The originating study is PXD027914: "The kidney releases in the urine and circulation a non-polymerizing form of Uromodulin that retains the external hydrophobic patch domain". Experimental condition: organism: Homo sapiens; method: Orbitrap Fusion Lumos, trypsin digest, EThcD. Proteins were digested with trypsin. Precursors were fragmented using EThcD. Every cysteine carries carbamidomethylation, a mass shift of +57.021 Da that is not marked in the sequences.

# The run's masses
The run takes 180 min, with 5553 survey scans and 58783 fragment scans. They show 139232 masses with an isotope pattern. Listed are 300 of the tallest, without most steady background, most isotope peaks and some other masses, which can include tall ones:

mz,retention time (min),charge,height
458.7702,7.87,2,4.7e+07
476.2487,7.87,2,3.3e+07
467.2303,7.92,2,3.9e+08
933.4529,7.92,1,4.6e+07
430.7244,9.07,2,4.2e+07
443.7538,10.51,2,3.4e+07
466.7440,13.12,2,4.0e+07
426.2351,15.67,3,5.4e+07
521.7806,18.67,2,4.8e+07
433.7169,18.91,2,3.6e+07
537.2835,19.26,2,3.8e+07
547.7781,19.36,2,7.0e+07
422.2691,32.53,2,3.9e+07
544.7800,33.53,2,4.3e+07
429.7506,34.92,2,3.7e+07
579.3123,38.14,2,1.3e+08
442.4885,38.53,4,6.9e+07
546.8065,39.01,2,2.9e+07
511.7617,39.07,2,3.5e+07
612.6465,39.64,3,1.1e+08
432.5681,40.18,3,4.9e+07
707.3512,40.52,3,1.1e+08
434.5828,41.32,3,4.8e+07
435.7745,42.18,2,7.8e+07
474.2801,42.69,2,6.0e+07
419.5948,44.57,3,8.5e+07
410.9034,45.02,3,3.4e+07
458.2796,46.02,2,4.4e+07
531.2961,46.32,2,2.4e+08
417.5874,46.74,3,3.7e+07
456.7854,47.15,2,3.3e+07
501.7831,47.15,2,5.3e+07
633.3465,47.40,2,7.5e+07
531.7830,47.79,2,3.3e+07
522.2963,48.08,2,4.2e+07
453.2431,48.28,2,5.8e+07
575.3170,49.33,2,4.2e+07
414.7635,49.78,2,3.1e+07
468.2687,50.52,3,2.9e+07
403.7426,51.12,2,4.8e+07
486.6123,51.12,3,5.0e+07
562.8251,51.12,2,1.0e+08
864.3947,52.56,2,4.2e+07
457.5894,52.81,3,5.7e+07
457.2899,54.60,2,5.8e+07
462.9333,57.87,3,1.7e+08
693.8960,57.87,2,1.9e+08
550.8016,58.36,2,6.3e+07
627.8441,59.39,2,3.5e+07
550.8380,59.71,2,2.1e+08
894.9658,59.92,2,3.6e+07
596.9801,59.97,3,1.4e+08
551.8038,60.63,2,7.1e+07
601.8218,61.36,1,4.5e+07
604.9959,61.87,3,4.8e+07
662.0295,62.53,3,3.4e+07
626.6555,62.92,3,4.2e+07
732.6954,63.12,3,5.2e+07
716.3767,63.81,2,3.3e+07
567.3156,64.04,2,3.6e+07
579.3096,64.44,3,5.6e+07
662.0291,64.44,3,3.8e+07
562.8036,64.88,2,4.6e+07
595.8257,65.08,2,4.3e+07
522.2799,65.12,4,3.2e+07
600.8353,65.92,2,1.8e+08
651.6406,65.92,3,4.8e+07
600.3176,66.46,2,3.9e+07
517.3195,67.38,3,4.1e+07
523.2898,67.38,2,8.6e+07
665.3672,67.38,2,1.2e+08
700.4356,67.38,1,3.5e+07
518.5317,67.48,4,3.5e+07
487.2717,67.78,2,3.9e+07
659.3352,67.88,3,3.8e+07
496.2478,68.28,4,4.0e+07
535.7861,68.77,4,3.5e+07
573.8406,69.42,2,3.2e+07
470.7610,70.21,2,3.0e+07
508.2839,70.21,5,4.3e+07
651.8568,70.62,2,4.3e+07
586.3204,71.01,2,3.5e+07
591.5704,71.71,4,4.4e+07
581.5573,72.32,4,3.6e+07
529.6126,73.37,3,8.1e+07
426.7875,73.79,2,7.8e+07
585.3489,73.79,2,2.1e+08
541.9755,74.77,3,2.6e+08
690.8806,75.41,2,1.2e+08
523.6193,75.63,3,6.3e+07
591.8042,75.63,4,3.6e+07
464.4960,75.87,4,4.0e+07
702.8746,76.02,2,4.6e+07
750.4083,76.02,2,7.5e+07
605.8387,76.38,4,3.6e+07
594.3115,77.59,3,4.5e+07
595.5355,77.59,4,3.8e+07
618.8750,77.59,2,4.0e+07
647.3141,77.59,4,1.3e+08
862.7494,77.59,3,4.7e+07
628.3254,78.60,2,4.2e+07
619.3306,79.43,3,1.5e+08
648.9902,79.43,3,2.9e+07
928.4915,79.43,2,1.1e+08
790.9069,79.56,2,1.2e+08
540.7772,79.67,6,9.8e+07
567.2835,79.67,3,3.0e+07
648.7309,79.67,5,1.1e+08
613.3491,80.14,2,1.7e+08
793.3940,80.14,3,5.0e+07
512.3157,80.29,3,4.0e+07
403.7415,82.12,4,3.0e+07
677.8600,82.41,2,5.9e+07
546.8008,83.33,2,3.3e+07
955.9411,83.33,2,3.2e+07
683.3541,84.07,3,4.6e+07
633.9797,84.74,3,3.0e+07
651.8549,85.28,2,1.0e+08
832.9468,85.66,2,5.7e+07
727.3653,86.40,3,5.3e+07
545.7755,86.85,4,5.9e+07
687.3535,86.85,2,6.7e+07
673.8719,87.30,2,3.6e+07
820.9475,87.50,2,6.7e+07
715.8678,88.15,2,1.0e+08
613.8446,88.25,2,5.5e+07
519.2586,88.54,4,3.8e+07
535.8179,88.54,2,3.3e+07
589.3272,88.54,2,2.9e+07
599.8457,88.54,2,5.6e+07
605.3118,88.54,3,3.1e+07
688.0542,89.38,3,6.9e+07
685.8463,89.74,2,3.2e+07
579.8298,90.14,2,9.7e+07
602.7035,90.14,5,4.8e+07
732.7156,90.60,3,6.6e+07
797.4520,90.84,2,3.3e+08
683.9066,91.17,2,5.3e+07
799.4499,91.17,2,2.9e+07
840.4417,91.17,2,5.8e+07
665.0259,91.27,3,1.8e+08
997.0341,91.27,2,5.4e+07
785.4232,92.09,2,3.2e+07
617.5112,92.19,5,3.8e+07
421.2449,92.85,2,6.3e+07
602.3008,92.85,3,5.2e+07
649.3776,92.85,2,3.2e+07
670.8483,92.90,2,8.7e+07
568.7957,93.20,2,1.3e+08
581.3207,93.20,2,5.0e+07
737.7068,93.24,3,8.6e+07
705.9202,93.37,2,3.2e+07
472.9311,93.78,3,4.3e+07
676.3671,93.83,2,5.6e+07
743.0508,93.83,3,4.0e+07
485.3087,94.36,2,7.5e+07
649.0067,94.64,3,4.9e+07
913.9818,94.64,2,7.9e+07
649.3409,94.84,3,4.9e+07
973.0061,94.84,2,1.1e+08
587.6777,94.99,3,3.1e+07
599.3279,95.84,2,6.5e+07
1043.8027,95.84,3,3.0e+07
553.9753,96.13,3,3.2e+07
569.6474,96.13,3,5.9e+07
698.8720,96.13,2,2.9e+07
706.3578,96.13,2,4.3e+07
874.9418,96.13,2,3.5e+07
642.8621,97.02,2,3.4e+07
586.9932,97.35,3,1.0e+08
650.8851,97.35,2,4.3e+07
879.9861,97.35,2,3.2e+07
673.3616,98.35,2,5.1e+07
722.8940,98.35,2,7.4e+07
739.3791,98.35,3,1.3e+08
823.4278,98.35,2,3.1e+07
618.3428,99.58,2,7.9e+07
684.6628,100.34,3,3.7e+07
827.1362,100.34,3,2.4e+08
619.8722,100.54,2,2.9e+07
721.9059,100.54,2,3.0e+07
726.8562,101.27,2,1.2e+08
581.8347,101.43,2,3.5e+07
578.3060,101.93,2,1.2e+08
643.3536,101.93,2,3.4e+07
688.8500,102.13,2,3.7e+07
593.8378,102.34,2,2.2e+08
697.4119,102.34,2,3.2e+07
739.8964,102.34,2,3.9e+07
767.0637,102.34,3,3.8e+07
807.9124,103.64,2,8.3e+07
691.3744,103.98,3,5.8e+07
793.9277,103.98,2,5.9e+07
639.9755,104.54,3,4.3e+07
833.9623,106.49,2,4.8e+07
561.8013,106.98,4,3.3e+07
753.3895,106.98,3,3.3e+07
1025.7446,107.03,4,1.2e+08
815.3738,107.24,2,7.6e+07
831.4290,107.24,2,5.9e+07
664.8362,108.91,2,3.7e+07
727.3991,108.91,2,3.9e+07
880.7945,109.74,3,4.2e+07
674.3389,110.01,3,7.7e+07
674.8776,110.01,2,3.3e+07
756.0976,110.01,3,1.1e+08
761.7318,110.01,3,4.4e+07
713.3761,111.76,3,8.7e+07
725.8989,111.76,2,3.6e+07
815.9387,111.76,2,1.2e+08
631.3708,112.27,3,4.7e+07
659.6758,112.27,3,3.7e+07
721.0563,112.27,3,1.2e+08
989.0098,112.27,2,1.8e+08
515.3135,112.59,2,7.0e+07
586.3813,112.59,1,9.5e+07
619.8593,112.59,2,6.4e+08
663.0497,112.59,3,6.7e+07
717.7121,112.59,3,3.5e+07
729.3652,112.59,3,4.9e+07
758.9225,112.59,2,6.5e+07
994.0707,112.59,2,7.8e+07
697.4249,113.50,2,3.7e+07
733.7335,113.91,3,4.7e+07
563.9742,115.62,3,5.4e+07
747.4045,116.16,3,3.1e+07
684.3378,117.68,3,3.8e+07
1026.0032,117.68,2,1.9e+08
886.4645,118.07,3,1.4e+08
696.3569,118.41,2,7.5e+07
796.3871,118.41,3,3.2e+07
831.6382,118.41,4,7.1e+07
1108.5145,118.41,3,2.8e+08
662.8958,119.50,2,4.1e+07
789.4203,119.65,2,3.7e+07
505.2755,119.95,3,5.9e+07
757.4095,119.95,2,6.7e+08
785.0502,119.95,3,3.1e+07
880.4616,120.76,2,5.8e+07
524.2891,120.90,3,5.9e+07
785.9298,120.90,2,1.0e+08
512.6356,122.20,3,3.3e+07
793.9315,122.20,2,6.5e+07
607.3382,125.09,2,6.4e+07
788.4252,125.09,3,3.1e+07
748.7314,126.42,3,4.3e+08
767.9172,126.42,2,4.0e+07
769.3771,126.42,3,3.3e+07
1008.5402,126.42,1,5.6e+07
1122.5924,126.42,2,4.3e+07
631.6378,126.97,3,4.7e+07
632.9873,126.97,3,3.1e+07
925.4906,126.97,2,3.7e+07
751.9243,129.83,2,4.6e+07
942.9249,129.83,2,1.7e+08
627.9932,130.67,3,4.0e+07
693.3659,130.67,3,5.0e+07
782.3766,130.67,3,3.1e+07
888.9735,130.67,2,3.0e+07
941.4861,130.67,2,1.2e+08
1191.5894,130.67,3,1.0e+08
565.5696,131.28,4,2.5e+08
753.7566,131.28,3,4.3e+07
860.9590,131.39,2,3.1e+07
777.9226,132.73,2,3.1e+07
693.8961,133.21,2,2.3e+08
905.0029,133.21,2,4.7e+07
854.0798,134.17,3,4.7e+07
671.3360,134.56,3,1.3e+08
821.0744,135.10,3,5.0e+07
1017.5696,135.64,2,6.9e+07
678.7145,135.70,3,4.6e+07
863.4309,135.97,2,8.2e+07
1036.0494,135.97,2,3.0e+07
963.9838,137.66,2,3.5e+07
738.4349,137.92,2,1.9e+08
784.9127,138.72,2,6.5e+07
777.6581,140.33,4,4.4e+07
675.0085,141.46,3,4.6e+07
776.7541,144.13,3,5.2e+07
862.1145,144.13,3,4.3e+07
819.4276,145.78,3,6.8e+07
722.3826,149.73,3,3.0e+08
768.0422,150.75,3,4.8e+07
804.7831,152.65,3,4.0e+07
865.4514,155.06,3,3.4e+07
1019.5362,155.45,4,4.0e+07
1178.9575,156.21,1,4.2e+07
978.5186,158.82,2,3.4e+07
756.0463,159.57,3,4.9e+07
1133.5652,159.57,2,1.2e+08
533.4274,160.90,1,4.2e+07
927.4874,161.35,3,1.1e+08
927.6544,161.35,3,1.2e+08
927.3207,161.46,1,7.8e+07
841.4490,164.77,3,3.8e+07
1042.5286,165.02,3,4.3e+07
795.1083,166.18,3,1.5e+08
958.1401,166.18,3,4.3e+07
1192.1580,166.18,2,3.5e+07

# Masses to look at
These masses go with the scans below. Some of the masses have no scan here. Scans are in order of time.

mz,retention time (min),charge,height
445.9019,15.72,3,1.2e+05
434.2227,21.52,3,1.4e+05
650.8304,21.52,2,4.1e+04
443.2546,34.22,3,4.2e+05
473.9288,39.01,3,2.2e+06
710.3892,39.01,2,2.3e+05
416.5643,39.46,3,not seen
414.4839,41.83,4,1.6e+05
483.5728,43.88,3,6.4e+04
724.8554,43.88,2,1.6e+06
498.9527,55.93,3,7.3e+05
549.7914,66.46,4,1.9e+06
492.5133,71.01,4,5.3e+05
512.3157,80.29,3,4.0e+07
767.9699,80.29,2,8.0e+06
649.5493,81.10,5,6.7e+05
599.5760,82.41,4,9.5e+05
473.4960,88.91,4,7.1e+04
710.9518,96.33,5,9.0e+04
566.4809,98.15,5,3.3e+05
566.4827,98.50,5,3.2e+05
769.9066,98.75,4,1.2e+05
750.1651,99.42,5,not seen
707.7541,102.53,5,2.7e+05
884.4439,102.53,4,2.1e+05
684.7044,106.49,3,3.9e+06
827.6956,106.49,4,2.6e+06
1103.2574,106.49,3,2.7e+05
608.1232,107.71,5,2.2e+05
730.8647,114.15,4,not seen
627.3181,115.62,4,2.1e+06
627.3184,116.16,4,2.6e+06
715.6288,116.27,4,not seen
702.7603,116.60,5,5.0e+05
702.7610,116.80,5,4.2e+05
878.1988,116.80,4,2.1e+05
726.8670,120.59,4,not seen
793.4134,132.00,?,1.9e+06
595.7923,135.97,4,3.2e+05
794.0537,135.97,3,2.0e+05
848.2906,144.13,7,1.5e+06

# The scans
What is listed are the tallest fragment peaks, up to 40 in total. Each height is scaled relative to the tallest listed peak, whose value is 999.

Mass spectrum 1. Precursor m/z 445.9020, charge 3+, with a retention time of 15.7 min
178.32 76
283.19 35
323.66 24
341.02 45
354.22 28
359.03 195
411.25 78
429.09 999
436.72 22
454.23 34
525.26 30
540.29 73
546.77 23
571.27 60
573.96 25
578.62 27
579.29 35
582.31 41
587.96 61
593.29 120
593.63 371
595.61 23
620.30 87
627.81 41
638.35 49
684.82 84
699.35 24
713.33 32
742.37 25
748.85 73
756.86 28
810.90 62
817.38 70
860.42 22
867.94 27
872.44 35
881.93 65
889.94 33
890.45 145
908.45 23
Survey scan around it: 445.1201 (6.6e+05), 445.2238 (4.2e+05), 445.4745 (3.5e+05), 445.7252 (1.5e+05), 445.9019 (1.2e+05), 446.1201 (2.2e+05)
Leading candidate: LKDYQQDVAAGK
Match confidence: 60%
Ion assignments: 908.45 = c7

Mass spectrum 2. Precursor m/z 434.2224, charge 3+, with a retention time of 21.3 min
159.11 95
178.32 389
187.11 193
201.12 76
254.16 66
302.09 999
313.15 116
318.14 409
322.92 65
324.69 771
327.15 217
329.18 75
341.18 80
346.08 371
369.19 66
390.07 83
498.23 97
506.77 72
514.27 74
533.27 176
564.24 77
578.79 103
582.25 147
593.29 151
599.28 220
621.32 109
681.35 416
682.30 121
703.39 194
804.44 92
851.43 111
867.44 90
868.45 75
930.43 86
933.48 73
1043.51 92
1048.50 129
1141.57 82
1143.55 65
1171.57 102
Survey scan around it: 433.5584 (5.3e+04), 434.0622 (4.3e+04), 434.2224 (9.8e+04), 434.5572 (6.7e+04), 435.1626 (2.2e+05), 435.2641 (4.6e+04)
Leading candidate: VHDETAPYLQK
Match confidence: 99%
Ion assignments: 324.69 = y5²⁺ | 703.39 = z6 | 804.44 = z7 | 933.48 = z8 | 1048.50 = z9 | 593.29 = z10²⁺ | 582.25 = b5 | 327.15 = b6²⁺ | 254.16 = c2 | 369.19 = c3 | 498.23 = c4 | 599.28 = c5 | 930.43 = c8 | 1043.51 = c9 | 1171.57 = c10 | 564.24 = b5-H2O | 318.14 = b6-H2O²⁺

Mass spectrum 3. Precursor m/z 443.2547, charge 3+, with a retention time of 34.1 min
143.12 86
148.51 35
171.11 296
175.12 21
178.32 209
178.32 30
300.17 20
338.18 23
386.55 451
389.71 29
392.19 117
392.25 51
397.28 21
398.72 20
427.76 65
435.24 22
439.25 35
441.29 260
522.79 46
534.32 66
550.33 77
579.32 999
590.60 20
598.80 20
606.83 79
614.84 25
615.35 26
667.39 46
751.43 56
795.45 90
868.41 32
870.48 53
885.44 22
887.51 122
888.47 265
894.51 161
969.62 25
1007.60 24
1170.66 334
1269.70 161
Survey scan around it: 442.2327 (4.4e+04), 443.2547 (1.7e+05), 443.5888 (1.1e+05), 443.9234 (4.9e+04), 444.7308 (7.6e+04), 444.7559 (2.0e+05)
Leading candidate: VAPREPQVLYR
Match confidence: 99%
Ion assignments: 175.12 = y1 | 338.18 = y2 | 550.33 = y4 | 579.32 = y9²⁺ | 386.55 = y9³⁺ | 614.84 = y10²⁺ | 435.24 = z3 | 534.32 = z4 | 888.47 = z7 | 522.79 = z8²⁺ | 606.83 = z10²⁺ | 171.11 = b2 | 389.71 = b7²⁺ | 439.25 = b8²⁺ | 441.29 = c4 | 667.39 = c6 | 795.45 = c7 | 894.51 = c8 | 1007.60 = c9 | 1170.66 = c10 | 143.12 = a2 | 615.35 = y10²⁺+i

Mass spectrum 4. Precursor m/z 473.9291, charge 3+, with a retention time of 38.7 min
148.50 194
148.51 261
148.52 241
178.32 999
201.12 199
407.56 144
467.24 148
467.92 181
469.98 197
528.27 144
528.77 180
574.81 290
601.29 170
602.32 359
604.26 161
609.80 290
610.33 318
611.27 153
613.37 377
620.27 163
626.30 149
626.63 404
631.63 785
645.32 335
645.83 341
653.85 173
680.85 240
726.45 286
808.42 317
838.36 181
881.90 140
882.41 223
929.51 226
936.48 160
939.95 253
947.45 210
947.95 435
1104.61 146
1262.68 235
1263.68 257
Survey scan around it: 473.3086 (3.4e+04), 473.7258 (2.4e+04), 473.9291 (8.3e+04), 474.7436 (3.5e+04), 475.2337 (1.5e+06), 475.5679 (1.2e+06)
Leading candidate: LSAPVQLSGHPASR
Match confidence: 99%
Ion assignments: 574.81 = y11²⁺ | 610.33 = y12²⁺ | 653.85 = y13²⁺ | 808.42 = z8 | 936.48 = z9 | 602.32 = z12²⁺ | 201.12 = b2 | 613.37 = c6 | 726.45 = c7 | 1104.61 = c11 | 1262.68 = c13 | 467.92 = prec-H2O³⁺ | 1263.68 = c13+i

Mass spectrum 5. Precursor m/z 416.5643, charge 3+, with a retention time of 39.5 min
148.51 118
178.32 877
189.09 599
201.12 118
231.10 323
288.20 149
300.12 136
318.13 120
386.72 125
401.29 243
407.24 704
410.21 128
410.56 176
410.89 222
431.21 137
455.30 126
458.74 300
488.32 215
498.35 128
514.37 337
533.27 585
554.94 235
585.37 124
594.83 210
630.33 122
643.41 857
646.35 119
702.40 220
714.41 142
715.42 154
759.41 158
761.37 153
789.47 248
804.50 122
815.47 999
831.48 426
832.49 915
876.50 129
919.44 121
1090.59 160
Leading candidate: KALTGMLGSDVR
Match confidence: 99%
Ion assignments: 533.27 = y5 | 646.35 = y6 | 630.33 = z6 | 761.37 = z7 | 919.44 = z9 | 715.42 = b7 | 386.72 = b8²⁺ | 488.32 = c5 | 789.47 = c8 | 876.50 = c9 | 1090.59 = c11 | 410.56 = prec-H2O³⁺ | 410.89 = prec-H2O³⁺+i

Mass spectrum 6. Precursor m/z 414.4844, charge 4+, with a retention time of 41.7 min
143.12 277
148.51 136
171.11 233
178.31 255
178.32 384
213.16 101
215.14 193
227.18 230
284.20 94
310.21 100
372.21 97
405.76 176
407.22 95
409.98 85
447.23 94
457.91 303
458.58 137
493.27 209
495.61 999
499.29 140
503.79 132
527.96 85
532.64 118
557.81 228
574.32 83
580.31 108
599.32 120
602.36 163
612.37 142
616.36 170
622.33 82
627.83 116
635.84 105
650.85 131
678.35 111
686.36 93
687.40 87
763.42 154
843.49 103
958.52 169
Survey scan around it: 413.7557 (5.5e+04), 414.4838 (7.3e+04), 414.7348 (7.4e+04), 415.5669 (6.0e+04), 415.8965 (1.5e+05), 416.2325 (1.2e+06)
Leading candidate: GIITGDLGVDREGKPK
Match confidence: 75%
Other contenders: GILTGDLGVDREGKPK (25%)
Ion assignments (top candidate): 493.27 = y9²⁺ | 635.84 = y12²⁺ | 686.36 = y13²⁺ | 457.91 = y13³⁺ | 495.61 = y14³⁺ | 407.22 = z7²⁺ | 599.32 = z11²⁺ | 627.83 = z12²⁺ | 678.35 = z13²⁺ | 527.96 = z15³⁺ | 171.11 = b2 | 284.20 = b3 | 574.32 = c6 | 687.40 = c7 | 843.49 = c9 | 958.52 = c10 | 557.81 = c11²⁺ | 622.33 = c12²⁺ | 650.85 = c13²⁺ | 763.42 = c15²⁺ | 143.12 = a2 | 409.98 = prec-H2O⁴⁺ | 215.14 = int IT | 227.18 = int II

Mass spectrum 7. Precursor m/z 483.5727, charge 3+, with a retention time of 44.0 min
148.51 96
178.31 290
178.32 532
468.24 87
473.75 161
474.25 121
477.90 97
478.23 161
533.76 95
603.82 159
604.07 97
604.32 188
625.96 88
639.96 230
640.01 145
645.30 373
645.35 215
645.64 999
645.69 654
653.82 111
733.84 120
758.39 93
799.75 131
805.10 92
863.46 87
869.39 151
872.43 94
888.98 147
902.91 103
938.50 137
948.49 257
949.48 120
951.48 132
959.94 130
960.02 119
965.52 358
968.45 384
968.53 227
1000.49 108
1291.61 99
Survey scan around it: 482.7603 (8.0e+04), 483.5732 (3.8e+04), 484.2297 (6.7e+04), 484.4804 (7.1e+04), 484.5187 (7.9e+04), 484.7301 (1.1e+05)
Leading candidate: AAWGQVQNQYQR
Match confidence: 90%
Ion assignments: 468.24 = y7²⁺ | 653.82 = y10²⁺ | 758.39 = c7 | 872.43 = c8 | 1000.49 = c9 | 1291.61 = c11 | 645.30 = y10-NH3²⁺ | 477.90 = prec-NH3³⁺ | 478.23 = prec-NH3³⁺+i

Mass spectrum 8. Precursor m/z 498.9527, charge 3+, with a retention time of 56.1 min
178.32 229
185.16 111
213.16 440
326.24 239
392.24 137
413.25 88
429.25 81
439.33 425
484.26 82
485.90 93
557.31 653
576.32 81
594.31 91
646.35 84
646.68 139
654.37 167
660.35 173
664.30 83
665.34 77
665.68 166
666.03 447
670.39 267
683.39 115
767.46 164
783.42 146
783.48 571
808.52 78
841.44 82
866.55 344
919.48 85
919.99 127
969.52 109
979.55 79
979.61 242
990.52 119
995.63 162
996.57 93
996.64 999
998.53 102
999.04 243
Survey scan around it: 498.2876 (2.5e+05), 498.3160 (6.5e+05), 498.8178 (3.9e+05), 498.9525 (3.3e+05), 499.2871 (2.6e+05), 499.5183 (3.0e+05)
Leading candidate: IPQGYALHAAVAVGK
Match confidence: 60%
Ion assignments: 413.25 = c4 | 576.32 = c5 | 683.39 = c14²⁺ | 646.35 = c6-H
Likely co-fragmented peptide: VILLGAPGAGK, 2+, precursor 498.32. Ions: 213.16 = b2 | 326.24 = b3 | 429.25 = y5 | 439.33 = b4 | 557.31 = y7 | 670.39 = y8 | 783.48 = y9

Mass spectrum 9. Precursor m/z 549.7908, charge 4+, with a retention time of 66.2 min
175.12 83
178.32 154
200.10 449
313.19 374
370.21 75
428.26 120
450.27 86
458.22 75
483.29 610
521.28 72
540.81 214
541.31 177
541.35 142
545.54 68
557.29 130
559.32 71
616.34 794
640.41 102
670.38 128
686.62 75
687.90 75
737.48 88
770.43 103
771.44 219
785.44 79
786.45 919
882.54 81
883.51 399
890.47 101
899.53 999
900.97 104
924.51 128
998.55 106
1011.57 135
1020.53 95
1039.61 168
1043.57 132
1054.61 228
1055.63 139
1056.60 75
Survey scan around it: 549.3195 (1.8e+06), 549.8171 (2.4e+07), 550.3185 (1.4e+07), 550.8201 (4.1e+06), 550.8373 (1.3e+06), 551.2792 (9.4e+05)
Leading candidate: LEHAVVLDPVRQEEFTASR
Match confidence: 60%
Ion assignments: 175.12 = y1 | 900.97 = z16²⁺ | 687.90 = c12²⁺ | 890.47 = c15²⁺ | 670.38 = b12-H2O²⁺ | 545.54 = prec-NH3⁴⁺
Likely co-fragmented peptide: AQLGIGDGLVR, 2+, precursor 549.82. Ions: 200.10 = b2 | 313.19 = b3 | 370.21 = b4 | 483.29 = b5 | 559.32 = y5 | 616.34 = y6 | 786.45 = y8 | 899.53 = y9 | 924.51 = b10

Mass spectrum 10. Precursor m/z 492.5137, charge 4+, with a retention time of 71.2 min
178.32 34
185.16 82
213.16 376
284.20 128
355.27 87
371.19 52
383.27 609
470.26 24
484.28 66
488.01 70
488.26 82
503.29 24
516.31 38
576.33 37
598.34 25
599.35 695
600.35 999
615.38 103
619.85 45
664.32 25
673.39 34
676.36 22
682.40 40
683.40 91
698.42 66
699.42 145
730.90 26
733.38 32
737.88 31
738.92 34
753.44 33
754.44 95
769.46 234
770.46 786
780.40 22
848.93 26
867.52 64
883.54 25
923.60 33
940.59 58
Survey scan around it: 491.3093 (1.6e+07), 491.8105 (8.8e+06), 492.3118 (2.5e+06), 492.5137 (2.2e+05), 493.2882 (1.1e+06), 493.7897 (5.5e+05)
Leading candidate: RVETNESGTLDALVGHIR
Match confidence: 90%
Ion assignments: 576.33 = y11²⁺ | 619.85 = y12²⁺ | 676.36 = z13²⁺ | 733.38 = z14²⁺ | 503.29 = c4 | 780.40 = c15²⁺ | 848.93 = c16²⁺ | 488.01 = prec-H2O⁴⁺ | 488.26 = prec-NH3⁴⁺
Likely co-fragmented peptide: VDGVVIDLR, 2+, precursor 493.29. Ions: 371.19 = b4 | 470.26 = b5 | 516.31 = y4 | 615.38 = y5

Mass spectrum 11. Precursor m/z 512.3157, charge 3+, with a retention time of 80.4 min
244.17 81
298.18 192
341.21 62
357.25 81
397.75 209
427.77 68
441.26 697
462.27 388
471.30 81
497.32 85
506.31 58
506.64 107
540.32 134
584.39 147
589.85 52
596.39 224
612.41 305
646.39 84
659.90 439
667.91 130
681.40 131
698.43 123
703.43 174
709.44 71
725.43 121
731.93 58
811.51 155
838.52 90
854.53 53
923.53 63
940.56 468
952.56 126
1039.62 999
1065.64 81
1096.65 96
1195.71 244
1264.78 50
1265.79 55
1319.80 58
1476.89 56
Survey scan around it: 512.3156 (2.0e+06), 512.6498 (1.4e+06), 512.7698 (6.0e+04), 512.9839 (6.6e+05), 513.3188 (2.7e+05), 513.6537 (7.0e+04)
Leading candidate: TVRPLNIEVGVLPK
Match confidence: 99%
Ion assignments: 244.17 = y2 | 357.25 = y3 | 612.41 = y6 | 854.53 = y8 | 427.77 = y8²⁺ | 667.91 = y12²⁺ | 497.32 = z5 | 596.39 = z6 | 725.43 = z7 | 838.52 = z8 | 952.56 = z9 | 1065.64 = z10 | 659.90 = z12²⁺ | 709.44 = z13²⁺ | 681.40 = b6 | 341.21 = b6²⁺ | 397.75 = b7²⁺ | 923.53 = b8 | 462.27 = b8²⁺ | 589.85 = b11²⁺ | 646.39 = b12²⁺ | 471.30 = c4 | 584.39 = c5 | 698.43 = c6 | 811.51 = c7 | 940.56 = c8 | 1039.62 = c9 | 1096.65 = c10 | 1195.71 = c11 | 703.43 = c13²⁺ | 1319.80 = z12+H | 506.31 = prec-H2O³⁺ | 506.64 = prec-NH3³⁺

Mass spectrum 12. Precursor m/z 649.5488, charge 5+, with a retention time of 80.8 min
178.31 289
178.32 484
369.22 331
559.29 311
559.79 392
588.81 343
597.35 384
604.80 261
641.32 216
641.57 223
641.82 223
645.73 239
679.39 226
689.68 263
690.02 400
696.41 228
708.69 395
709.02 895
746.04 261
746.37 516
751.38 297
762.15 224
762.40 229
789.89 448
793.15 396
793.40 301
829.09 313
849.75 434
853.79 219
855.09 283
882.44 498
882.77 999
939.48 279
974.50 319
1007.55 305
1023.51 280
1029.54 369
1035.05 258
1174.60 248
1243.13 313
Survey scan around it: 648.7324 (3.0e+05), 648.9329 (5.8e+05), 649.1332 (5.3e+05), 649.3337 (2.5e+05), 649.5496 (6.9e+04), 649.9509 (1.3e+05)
Leading candidate: VVITNYPEGQVENLELPRHPQKEELGVR
Match confidence: 60%
Ion assignments: 588.81 = z10²⁺ | 1035.05 = c18²⁺ | 853.79 = c22³⁺ | 1029.54 = c27³⁺

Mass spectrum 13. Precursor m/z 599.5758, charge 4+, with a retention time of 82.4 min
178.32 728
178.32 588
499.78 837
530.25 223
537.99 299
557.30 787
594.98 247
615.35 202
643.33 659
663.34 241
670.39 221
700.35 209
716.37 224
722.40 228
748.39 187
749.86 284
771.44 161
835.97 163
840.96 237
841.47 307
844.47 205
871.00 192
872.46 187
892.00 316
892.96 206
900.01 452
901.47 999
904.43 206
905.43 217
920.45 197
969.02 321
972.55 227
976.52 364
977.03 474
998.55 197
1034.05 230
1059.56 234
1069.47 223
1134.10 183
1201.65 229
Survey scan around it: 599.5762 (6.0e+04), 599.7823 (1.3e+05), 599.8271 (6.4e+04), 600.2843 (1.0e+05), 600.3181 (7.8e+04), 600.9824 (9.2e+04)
Leading candidate: MVGGVTPGKGGTEHLGLPVFNTVK
Match confidence: 90%
Ion assignments: 722.40 = y22³⁺ | 840.96 = z16²⁺ | 716.37 = c8 | 844.47 = c9 | 1059.56 = c12 | 663.34 = c14²⁺ | 748.39 = c16²⁺ | 841.47 = z16²⁺+i
Likely co-fragmented peptide: DVSEVLGPDLR, 2+, precursor 600.32. Ions: 530.25 = b5 | 557.30 = y5 | 643.33 = b6 | 670.39 = y6 | 700.35 = b7

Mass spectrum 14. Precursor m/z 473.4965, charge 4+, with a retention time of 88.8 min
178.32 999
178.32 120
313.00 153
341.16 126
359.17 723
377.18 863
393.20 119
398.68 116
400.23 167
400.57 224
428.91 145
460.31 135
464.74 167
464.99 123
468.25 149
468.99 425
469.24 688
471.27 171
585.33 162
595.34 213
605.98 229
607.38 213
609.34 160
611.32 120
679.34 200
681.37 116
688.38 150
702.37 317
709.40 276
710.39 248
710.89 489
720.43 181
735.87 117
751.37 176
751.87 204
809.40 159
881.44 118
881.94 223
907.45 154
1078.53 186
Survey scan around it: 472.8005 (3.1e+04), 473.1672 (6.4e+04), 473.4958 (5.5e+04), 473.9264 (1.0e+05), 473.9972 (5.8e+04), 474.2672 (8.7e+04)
Leading candidate: EKFQEDLDITHQLFK
Match confidence: 90%
Ion assignments: 735.87 = z12²⁺ | 809.40 = z13²⁺ | 679.34 = c5 | 907.45 = c7 | 751.37 = c12²⁺ | 881.44 = c14²⁺ | 468.99 = prec-H2O⁴⁺ | 469.24 = prec-NH3⁴⁺ | 751.87 = c12²⁺+i | 881.94 = c14²⁺+i

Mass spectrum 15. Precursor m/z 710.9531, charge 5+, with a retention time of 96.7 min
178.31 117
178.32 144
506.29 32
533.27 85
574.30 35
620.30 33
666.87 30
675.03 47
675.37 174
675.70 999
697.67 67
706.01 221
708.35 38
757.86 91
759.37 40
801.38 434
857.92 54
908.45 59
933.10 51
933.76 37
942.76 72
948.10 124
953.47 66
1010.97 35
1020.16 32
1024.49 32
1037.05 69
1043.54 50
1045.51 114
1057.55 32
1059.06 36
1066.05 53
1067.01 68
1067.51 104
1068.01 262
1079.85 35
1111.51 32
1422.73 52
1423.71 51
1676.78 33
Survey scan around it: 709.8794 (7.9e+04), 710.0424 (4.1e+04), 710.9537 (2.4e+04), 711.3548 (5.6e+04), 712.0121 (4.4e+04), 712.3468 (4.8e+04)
Leading candidate: GAAVM[Oxidation]VCSHLGRPTEGEFSAENSLKPVAEYLSK
Match confidence: 60%
Ion assignments: 1423.71 = y26²⁺ | 666.87 = z12²⁺ | 953.47 = c27³⁺ | 1020.16 = c29³⁺

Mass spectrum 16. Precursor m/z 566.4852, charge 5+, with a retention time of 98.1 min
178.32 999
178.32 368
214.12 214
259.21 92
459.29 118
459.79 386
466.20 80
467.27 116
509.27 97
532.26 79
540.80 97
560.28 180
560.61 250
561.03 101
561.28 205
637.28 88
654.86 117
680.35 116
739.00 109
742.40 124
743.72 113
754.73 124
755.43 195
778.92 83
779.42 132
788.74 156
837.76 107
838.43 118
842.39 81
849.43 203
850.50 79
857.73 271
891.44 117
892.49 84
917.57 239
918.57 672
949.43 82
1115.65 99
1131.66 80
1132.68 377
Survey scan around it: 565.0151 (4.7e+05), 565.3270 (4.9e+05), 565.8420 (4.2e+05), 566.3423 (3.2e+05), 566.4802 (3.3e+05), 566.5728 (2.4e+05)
Leading candidate: LKKPMNFGFLDFTNLDDRGHFCR
Match confidence: 90%
Ion assignments: 466.20 = z3 | 637.28 = z10²⁺ | 739.00 = z18³⁺ | 857.73 = z21³⁺ | 259.21 = c2 | 467.27 = c8²⁺ | 540.80 = c9²⁺ | 654.86 = c11²⁺ | 778.92 = c13²⁺ | 892.49 = c15²⁺ | 788.74 = c20³⁺ | 837.76 = c21³⁺ | 779.42 = c13²⁺+i

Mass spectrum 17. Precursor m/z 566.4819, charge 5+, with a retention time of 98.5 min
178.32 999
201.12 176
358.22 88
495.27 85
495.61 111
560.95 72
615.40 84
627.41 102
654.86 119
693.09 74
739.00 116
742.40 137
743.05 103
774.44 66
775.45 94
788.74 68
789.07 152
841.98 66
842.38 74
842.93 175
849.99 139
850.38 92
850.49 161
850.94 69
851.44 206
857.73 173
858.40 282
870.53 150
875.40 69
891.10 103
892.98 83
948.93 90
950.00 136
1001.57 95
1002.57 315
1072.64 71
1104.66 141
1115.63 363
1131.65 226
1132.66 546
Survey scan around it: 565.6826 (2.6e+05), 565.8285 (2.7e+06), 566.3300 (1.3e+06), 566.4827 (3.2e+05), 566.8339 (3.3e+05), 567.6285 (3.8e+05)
Same precursor as scan 16 and at about the same time. Recurring here: that scan's c11²⁺, c20³⁺, z18³⁺ and z21³⁺.
Leading candidate: LKKPMNFGFLDFTNLDDRGHFCR
Match confidence: 90%
Ion assignments: 875.40 = z14²⁺ | 948.93 = z15²⁺ | 739.00 = z18³⁺ | 857.73 = z21³⁺ | 615.40 = c5 | 654.86 = c11²⁺ | 950.00 = c16²⁺ | 743.05 = c19³⁺ | 788.74 = c20³⁺ | 891.10 = c22³⁺ | 789.07 = c20³⁺+i

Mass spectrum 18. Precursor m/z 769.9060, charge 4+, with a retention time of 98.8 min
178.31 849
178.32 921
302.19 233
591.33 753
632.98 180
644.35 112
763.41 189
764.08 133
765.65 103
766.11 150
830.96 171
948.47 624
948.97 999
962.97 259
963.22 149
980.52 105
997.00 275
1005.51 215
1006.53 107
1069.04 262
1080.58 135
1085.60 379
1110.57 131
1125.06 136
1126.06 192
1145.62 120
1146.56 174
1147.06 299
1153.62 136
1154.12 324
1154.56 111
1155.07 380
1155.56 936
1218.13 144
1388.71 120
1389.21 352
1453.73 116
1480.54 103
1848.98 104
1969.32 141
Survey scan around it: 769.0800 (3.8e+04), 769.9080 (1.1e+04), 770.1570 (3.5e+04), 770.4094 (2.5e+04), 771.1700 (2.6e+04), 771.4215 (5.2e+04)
Leading candidate: RQNVELTVGAIPEEGATLDALGNAKPGAER
Match confidence: 60%
Ion assignments: 948.47 = y19²⁺ | 1069.04 = y22²⁺ | 997.00 = z20²⁺ | 1110.57 = z23²⁺ | 1388.71 = z28²⁺ | 591.33 = b11²⁺ | 302.19 = c2 | 644.35 = c5 | 1085.60 = c10 | 980.52 = b9-NH3 | 765.65 = prec-NH3⁴⁺ | 948.97 = y19²⁺+i | 1389.21 = z28²⁺+i

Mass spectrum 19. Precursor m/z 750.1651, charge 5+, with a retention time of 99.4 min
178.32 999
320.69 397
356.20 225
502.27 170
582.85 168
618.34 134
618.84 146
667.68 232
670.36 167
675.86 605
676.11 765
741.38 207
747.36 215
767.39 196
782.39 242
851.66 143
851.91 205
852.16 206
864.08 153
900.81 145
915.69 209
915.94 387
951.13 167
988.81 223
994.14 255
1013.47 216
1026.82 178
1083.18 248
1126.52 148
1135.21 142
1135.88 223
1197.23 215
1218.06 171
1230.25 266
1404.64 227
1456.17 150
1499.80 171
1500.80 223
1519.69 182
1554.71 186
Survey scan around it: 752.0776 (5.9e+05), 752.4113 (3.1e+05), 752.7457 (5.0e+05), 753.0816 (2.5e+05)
Leading candidate: AAADRAPDEFLDDDIDNFGNRVDYVPQAKPAQGR
Match confidence: 90%
Ion assignments: 864.08 = y23³⁺ | 320.69 = z6²⁺ | 356.20 = z7²⁺ | 667.68 = z18³⁺ | 1026.82 = z27³⁺ | 502.27 = c5 | 670.36 = c7 | 1404.64 = c13 | 1218.06 = c22²⁺ | 1554.71 = c28²⁺ | 1197.23 = c33³⁺

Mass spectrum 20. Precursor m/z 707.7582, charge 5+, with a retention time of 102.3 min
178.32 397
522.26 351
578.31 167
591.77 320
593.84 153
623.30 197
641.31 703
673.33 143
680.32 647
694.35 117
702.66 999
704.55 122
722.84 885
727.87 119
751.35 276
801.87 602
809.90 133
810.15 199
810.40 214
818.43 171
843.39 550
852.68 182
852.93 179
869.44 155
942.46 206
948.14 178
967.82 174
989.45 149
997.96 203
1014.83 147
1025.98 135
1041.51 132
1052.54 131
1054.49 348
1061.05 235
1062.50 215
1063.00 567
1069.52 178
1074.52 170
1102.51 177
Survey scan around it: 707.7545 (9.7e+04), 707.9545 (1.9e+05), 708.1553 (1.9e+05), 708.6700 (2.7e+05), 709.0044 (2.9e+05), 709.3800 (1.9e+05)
Leading candidate: GAAVMVCSHLGRPTEGEFSAENSLKPVAEYLSK
Match confidence: 90%
Ion assignments: 818.43 = y15²⁺ | 694.35 = z6 | 1041.51 = z19²⁺ | 869.44 = z24³⁺ | 942.46 = b27³⁺ | 522.26 = c10²⁺ | 727.87 = c14²⁺ | 1102.51 = c21²⁺ | 948.14 = c27³⁺ | 1014.83 = c29³⁺

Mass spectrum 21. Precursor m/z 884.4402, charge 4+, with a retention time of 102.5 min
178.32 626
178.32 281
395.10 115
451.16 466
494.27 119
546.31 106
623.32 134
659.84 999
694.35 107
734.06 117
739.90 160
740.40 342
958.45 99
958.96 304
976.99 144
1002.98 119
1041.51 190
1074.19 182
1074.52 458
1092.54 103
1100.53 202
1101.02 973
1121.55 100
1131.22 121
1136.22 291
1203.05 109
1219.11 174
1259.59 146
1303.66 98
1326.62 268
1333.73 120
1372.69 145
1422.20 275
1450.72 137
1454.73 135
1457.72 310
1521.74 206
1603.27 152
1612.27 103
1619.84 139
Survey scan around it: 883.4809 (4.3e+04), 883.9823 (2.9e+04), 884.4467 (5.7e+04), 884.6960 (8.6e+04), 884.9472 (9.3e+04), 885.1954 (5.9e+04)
Leading candidate: GAAVMVCSHLGRPTEGEFSAENSLKPVAEYLSK
Match confidence: 90%
Ion assignments: 1136.22 = y31³⁺ | 494.27 = z4 | 623.32 = z5 | 694.35 = z6 | 1619.84 = z15 | 976.99 = z18²⁺ | 1041.51 = z19²⁺ | 1303.66 = z24²⁺ | 1074.19 = z29³⁺ | 546.31 = c6 | 1100.53 = c11 | 1454.73 = c14 | 958.96 = c18²⁺ | 1203.05 = c23²⁺ | 1259.59 = c24²⁺ | 1521.74 = c29²⁺ | 1603.27 = c30²⁺ | 1333.73 = z12+H | 1074.52 = z29³⁺+i

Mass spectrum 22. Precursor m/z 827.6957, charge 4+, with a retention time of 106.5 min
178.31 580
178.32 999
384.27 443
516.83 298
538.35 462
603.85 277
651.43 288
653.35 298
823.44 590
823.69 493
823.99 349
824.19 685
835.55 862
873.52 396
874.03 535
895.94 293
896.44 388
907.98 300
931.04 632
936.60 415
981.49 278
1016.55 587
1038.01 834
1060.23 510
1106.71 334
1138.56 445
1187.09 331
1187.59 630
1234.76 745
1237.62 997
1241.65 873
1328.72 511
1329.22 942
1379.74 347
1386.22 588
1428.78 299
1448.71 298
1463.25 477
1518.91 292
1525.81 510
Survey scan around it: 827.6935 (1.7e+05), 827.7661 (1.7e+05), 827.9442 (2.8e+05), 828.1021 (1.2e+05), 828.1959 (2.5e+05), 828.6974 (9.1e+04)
Leading candidate: RPIGPLLATLGQNGIQVDSPTGCPPVTVHGAGK
Match confidence: 99%
Ion assignments: 1138.56 = y23²⁺ | 653.35 = z7 | 1448.71 = z15 | 895.94 = z18²⁺ | 1038.01 = z21²⁺ | 1187.09 = z24²⁺ | 1237.62 = z25²⁺ | 1386.22 = z28²⁺ | 1463.25 = z30²⁺ | 516.83 = b10²⁺ | 384.27 = c3 | 538.35 = c5 | 651.43 = c6 | 835.55 = c8 | 936.60 = c9 | 1106.71 = c11 | 1234.76 = c12 | 1518.91 = c15 | 823.99 = c16²⁺ | 873.52 = c17²⁺ | 931.04 = c18²⁺ | 1328.72 = c26²⁺ | 1428.78 = c28²⁺ | 1525.81 = c30²⁺ | 1060.23 = c32³⁺ | 823.44 = prec-NH3⁴⁺ | 823.69 = prec-NH3⁴⁺+i | 874.03 = c17²⁺+i | 896.44 = z18²⁺+i | 1187.59 = z24²⁺+i | 1329.22 = c26²⁺+i

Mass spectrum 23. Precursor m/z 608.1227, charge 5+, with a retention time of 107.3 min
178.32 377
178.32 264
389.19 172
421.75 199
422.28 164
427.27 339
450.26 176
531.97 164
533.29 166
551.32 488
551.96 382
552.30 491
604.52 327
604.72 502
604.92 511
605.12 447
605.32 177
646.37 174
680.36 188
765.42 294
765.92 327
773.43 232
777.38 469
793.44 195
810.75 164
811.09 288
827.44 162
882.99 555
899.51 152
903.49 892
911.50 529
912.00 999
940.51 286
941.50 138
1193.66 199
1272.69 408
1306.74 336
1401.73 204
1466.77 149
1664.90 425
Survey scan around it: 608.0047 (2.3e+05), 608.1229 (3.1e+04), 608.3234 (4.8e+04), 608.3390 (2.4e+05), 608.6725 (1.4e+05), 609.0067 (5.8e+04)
Leading candidate: VTEGRPHVVDMIKNDEVTLIINTTEGR
Match confidence: 60%
Ion assignments: 903.49 = y8 | 941.50 = c25³⁺ | 604.52 = prec-H2O⁵⁺ | 604.72 = prec-NH3⁵⁺ | 604.92 = prec-NH3⁵⁺+i | 605.12 = prec-NH3⁵⁺+2i | 605.32 = prec-NH3⁵⁺+3i

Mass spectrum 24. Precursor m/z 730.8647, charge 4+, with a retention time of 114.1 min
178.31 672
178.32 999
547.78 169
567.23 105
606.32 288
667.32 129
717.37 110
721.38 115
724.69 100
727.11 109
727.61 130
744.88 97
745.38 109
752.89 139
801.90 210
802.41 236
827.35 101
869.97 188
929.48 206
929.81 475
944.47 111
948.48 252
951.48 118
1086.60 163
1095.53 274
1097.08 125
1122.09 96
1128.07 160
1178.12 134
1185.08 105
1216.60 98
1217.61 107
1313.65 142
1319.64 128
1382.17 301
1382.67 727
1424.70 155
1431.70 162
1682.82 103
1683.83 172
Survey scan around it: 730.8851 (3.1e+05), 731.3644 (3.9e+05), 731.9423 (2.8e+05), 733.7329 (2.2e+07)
Leading candidate: M[Oxidation]CELNVIQQVANVGHTSIVQNAWHR
Match confidence: 90%
Ion assignments: 606.32 = y10²⁺ | 752.89 = y13²⁺ | 667.32 = z5 | 547.78 = z9²⁺ | 744.88 = z13²⁺ | 801.90 = z14²⁺ | 1178.12 = z21²⁺ | 567.23 = c4 | 1319.64 = c11 | 1128.07 = c20²⁺ | 1185.08 = c21²⁺ | 1313.65 = c23²⁺ | 1382.17 = c24²⁺ | 745.38 = z13²⁺+i | 802.41 = z14²⁺+i | 1382.67 = c24²⁺+i

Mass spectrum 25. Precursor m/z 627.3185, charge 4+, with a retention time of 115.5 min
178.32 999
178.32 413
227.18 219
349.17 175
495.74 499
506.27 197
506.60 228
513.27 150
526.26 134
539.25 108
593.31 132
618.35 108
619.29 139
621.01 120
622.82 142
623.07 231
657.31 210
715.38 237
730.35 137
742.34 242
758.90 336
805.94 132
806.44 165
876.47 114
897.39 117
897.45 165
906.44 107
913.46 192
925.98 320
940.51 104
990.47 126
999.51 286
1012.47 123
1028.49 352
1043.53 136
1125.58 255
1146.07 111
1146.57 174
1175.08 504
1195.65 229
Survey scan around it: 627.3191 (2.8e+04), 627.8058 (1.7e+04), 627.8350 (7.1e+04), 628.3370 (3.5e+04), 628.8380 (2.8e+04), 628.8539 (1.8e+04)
Leading candidate: QADQHYHIPLLLSPYGFSTYR
Match confidence: 90%
Ion assignments: 526.26 = y4 | 730.35 = y6 | 990.47 = y8 | 495.74 = y8²⁺ | 539.25 = y9²⁺ | 657.31 = z5 | 805.94 = z14²⁺ | 1146.07 = z19²⁺ | 715.38 = b12²⁺ | 758.90 = b13²⁺ | 506.27 = b13³⁺ | 897.39 = c7 | 925.98 = c16²⁺ | 999.51 = c17²⁺ | 1175.08 = c20²⁺ | 622.82 = prec-H2O⁴⁺ | 623.07 = prec-NH3⁴⁺ | 227.18 = int LL | 506.60 = b13³⁺+i | 806.44 = z14²⁺+i | 1146.57 = z19²⁺+i

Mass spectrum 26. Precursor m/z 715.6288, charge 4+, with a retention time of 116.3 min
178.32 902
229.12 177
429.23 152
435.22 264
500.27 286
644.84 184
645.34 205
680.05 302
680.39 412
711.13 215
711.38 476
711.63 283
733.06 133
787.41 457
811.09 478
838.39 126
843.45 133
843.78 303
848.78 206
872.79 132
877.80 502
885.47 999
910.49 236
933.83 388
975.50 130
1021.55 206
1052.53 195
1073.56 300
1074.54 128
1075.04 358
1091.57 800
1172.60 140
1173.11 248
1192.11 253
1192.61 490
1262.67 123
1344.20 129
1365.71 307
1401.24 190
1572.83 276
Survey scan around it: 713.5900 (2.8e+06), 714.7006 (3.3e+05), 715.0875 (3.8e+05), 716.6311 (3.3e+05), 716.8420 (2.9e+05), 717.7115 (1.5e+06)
Leading candidate: DLSLAYSPGVAEPVREIARDPELAYK
Match confidence: 90%
Ion assignments: 733.06 = y20³⁺ | 787.41 = y21³⁺ | 811.09 = y22³⁺ | 848.78 = y23³⁺ | 877.80 = y24³⁺ | 975.50 = z8 | 644.84 = z11²⁺ | 885.47 = z15²⁺ | 1172.60 = z21²⁺ | 843.45 = z23³⁺ | 229.12 = b2 | 429.23 = b4 | 500.27 = b5 | 1074.54 = b11 | 1091.57 = c11 | 1572.83 = c15 | 1021.55 = c19²⁺ | 1192.11 = c22²⁺ | 1365.71 = c25²⁺ | 711.13 = prec-H2O⁴⁺ | 711.38 = prec-NH3⁴⁺ | 435.22 = int SLAY | 645.34 = z11²⁺+i | 711.63 = prec-NH3⁴⁺+i | 843.78 = z23³⁺+i | 1173.11 = z21²⁺+i | 1192.61 = c22²⁺+i

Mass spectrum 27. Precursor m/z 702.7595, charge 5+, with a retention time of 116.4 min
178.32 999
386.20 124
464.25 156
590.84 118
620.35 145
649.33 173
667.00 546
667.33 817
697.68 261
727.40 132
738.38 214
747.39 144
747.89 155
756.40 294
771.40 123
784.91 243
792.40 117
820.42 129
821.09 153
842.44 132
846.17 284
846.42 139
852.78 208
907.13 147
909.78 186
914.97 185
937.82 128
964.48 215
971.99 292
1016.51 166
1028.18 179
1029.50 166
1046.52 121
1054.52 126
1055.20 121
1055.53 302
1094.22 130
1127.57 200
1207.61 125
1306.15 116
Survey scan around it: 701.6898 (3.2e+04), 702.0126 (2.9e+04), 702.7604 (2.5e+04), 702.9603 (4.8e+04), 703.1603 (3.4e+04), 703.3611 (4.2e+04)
Leading candidate: LAFDRDGYLFVTLGENNDRPTAQDLDKLQGK
Match confidence: 99%
Ion assignments: 667.00 = y18³⁺ | 738.38 = y20³⁺ | 771.40 = y21³⁺ | 820.42 = y22³⁺ | 727.40 = z13²⁺ | 852.78 = z23³⁺ | 907.13 = z24³⁺ | 964.48 = z26³⁺ | 1016.51 = z27³⁺ | 649.33 = b11²⁺ | 756.40 = b13²⁺ | 784.91 = b14²⁺ | 464.25 = c4 | 620.35 = c5 | 792.40 = c7 | 914.97 = c16²⁺ | 971.99 = c17²⁺ | 1029.50 = c18²⁺ | 1306.15 = c23²⁺ | 1028.18 = c27³⁺ | 1127.57 = c30³⁺ | 747.39 = b13-H2O²⁺ | 667.33 = y18³⁺+i | 747.89 = b13-H2O²⁺+i

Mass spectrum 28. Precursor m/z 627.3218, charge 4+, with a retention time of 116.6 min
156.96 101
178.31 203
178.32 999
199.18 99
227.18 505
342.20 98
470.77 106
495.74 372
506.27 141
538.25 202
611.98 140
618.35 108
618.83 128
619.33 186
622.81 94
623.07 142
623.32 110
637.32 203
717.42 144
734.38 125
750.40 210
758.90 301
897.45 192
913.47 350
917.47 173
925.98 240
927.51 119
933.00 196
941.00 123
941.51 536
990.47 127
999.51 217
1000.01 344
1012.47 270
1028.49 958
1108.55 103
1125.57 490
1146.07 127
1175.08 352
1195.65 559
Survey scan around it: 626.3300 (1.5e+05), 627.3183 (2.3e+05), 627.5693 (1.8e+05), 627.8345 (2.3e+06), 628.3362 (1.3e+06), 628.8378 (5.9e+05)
The same precursor as scan 25. Recurring here: that scan's b13²⁺, b13³⁺, c16²⁺, c17²⁺, c20²⁺, y8, y8²⁺ and z19²⁺.
Leading candidate: QADQHYHIPLLLSPYGFSTYR
Match confidence: 90%
Ion assignments: 990.47 = y8 | 495.74 = y8²⁺ | 1146.07 = z19²⁺ | 758.90 = b13²⁺ | 506.27 = b13³⁺ | 917.47 = b16²⁺ | 611.98 = b16³⁺ | 925.98 = c16²⁺ | 999.51 = c17²⁺ | 1175.08 = c20²⁺ | 622.81 = prec-H2O⁴⁺ | 623.07 = prec-NH3⁴⁺ | 623.32 = prec-NH3⁴⁺+i | 1000.01 = c17²⁺+i
Likely co-fragmented peptide: LIDYLVDEFK, 2+, precursor 627.83. Ions: 227.18 = b2 | 342.20 = b3 | 538.25 = y4 | 618.35 = b5 | 637.32 = y5 | 717.42 = b6 | 750.40 = y6 | 913.47 = y7 | 1028.49 = y8 | 1108.55 = b9

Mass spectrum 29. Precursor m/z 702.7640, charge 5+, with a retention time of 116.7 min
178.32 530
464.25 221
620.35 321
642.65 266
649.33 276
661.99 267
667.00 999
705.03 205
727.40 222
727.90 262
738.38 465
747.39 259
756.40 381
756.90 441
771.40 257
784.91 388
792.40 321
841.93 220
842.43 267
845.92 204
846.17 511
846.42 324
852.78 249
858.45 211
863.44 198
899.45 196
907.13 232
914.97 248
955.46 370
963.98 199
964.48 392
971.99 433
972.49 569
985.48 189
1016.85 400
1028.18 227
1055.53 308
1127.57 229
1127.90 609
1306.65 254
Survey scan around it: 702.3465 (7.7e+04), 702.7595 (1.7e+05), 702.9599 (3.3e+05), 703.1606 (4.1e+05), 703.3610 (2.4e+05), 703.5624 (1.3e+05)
Same precursor as scan 27 and at about the same time. Shared peaks include scan 27's c30³⁺, y18³⁺, y20³⁺, y21³⁺, z13²⁺, z23³⁺, z24³⁺ and z26³⁺.
Leading candidate: LAFDRDGYLFVTLGENNDRPTAQDLDKLQGK
Match confidence: 90%
Ion assignments: 667.00 = y18³⁺ | 738.38 = y20³⁺ | 771.40 = y21³⁺ | 727.40 = z13²⁺ | 841.93 = z15²⁺ | 642.65 = z17³⁺ | 852.78 = z23³⁺ | 907.13 = z24³⁺ | 964.48 = z26³⁺ | 649.33 = b11²⁺ | 756.40 = b13²⁺ | 784.91 = b14²⁺ | 464.25 = c4 | 620.35 = c5 | 792.40 = c7 | 955.46 = c8 | 914.97 = c16²⁺ | 971.99 = c17²⁺ | 985.48 = c26³⁺ | 1028.18 = c27³⁺ | 1127.57 = c30³⁺ | 747.39 = b13-H2O²⁺ | 727.90 = z13²⁺+i | 756.90 = b13²⁺+i | 842.43 = z15²⁺+i | 972.49 = c17²⁺+i | 1127.90 = c30³⁺+i

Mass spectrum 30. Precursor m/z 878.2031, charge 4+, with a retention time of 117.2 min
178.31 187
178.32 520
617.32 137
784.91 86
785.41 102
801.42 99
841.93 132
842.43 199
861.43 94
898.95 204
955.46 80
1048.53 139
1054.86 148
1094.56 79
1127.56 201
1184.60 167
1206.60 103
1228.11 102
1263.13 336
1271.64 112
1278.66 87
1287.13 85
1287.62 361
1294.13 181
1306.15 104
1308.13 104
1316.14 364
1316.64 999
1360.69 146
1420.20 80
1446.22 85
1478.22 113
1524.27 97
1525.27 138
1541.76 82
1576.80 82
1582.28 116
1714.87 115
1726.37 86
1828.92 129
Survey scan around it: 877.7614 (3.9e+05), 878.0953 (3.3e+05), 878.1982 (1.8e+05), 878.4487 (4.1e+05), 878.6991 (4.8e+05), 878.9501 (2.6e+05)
The same neutral mass as scan 29, at another charge and at about the same time. Recurring here: scan 29's b14²⁺, c8, c30³⁺ and z15²⁺.
Leading candidate: LAFDRDGYLFVTLGENNDRPTAQDLDKLQGK
Match confidence: 90%
Ion assignments: 841.93 = z15²⁺ | 898.95 = z16²⁺ | 1048.53 = z19²⁺ | 1278.66 = z23²⁺ | 1446.22 = z26²⁺ | 1524.27 = z27²⁺ | 1054.86 = z28³⁺ | 784.91 = b14²⁺ | 955.46 = c8 | 1714.87 = c15 | 1828.92 = c16 | 1206.60 = c21²⁺ | 1306.15 = c23²⁺ | 1420.20 = c25²⁺ | 1541.76 = c27²⁺ | 1127.56 = c30³⁺ | 785.41 = b14²⁺+i | 842.43 = z15²⁺+i

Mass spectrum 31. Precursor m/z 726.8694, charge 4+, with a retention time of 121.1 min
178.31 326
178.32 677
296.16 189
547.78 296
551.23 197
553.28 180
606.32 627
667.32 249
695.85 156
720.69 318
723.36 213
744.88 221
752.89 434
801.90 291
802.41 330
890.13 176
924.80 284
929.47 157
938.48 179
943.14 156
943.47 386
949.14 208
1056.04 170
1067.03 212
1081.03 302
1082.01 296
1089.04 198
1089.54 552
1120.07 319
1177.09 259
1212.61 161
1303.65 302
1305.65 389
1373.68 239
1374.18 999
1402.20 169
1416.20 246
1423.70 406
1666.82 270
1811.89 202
Relative to scan 24, this peptide measures about 15.98 Da lighter. Recurring here: that scan's y10²⁺, y13²⁺, z5, z9²⁺, z13²⁺ and z14²⁺. Shifted by that mass, divided by the ion's charge: that scan's c11 to 1303.65, c20²⁺ to 1120.07, c21²⁺ to 1177.09, c23²⁺ to 1305.65, c24²⁺ to 1374.18.
Leading candidate: MCELNVIQQVANVGHTSIVQNAWHR
Match confidence: 90%
Ion assignments: 606.32 = y10²⁺ | 752.89 = y13²⁺ | 296.16 = z2 | 553.28 = z4 | 667.32 = z5 | 547.78 = z9²⁺ | 744.88 = z13²⁺ | 801.90 = z14²⁺ | 551.23 = c4 | 1303.65 = c11 | 1811.89 = c16 | 1056.04 = c19²⁺ | 1120.07 = c20²⁺ | 1177.09 = c21²⁺ | 1212.61 = c22²⁺ | 1305.65 = c23²⁺ | 1374.18 = c24²⁺ | 802.41 = z14²⁺+i

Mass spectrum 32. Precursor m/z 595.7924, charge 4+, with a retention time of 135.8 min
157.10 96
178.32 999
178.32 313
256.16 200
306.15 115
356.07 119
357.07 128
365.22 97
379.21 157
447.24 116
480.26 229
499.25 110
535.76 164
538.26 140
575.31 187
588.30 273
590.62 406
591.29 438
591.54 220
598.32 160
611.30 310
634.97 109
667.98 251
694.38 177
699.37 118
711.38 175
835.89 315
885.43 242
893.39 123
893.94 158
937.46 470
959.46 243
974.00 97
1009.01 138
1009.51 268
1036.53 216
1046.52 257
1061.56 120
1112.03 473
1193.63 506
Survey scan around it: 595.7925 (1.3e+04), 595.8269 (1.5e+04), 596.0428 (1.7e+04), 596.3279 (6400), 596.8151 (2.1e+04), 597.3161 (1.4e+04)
Leading candidate: EQCDKHGVVLIFDEVMTGFR
Match confidence: 90%
Ion assignments: 379.21 = y3 | 480.26 = y4 | 611.30 = y5 | 306.15 = y5²⁺ | 974.00 = z17²⁺ | 835.89 = b14²⁺ | 885.43 = b15²⁺ | 590.62 = b15³⁺ | 667.98 = b17³⁺ | 535.76 = c9²⁺ | 893.94 = c15²⁺ | 959.46 = c16²⁺ | 1112.03 = c19²⁺ | 591.29 = prec-H2O⁴⁺ | 591.54 = prec-NH3⁴⁺ | 157.10 = int GV | 256.16 = int GVV

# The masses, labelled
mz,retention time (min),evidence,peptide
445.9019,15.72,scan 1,LKDYQQDVAAGK (uncertain)
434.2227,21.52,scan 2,VHDETAPYLQK
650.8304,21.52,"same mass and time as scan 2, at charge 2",VHDETAPYLQK
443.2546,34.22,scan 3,VAPREPQVLYR
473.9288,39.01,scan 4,LSAPVQLSGHPASR
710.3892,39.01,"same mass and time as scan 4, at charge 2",LSAPVQLSGHPASR
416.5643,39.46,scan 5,KALTGMLGSDVR
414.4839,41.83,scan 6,GIITGDLGVDREGKPK (I or L uncertain)
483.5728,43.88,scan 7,AAWGQVQNQYQR
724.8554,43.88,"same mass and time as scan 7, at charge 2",AAWGQVQNQYQR
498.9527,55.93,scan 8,IPQGYALHAAVAVGK (uncertain)
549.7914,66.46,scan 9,LEHAVVLDPVRQEEFTASR (uncertain)
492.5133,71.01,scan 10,RVETNESGTLDALVGHIR
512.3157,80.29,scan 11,TVRPLNIEVGVLPK
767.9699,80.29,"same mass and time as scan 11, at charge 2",TVRPLNIEVGVLPK
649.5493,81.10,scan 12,VVITNYPEGQVENLELPRHPQKEELGVR (uncertain)
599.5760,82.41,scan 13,MVGGVTPGKGGTEHLGLPVFNTVK
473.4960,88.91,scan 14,EKFQEDLDITHQLFK
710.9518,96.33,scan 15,GAAVM[Oxidation]VCSHLGRPTEGEFSAENSLKPVAEYLSK (uncertain)
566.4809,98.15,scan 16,LKKPMNFGFLDFTNLDDRGHFCR
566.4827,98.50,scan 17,LKKPMNFGFLDFTNLDDRGHFCR
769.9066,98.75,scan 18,RQNVELTVGAIPEEGATLDALGNAKPGAER (uncertain)
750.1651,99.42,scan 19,AAADRAPDEFLDDDIDNFGNRVDYVPQAKPAQGR
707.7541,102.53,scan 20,GAAVMVCSHLGRPTEGEFSAENSLKPVAEYLSK
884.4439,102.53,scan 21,GAAVMVCSHLGRPTEGEFSAENSLKPVAEYLSK
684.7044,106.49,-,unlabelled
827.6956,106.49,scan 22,RPIGPLLATLGQNGIQVDSPTGCPPVTVHGAGK
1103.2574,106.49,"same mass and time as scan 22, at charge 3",RPIGPLLATLGQNGIQVDSPTGCPPVTVHGAGK
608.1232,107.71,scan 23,VTEGRPHVVDMIKNDEVTLIINTTEGR (uncertain)
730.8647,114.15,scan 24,M[Oxidation]CELNVIQQVANVGHTSIVQNAWHR
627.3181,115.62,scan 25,QADQHYHIPLLLSPYGFSTYR
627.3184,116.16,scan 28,QADQHYHIPLLLSPYGFSTYR
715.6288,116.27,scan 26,DLSLAYSPGVAEPVREIARDPELAYK
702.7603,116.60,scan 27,LAFDRDGYLFVTLGENNDRPTAQDLDKLQGK
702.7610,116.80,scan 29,LAFDRDGYLFVTLGENNDRPTAQDLDKLQGK
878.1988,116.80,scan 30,LAFDRDGYLFVTLGENNDRPTAQDLDKLQGK
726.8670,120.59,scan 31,MCELNVIQQVANVGHTSIVQNAWHR
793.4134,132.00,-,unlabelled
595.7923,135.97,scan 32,EQCDKHGVVLIFDEVMTGFR
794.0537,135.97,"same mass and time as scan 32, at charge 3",EQCDKHGVVLIFDEVMTGFR
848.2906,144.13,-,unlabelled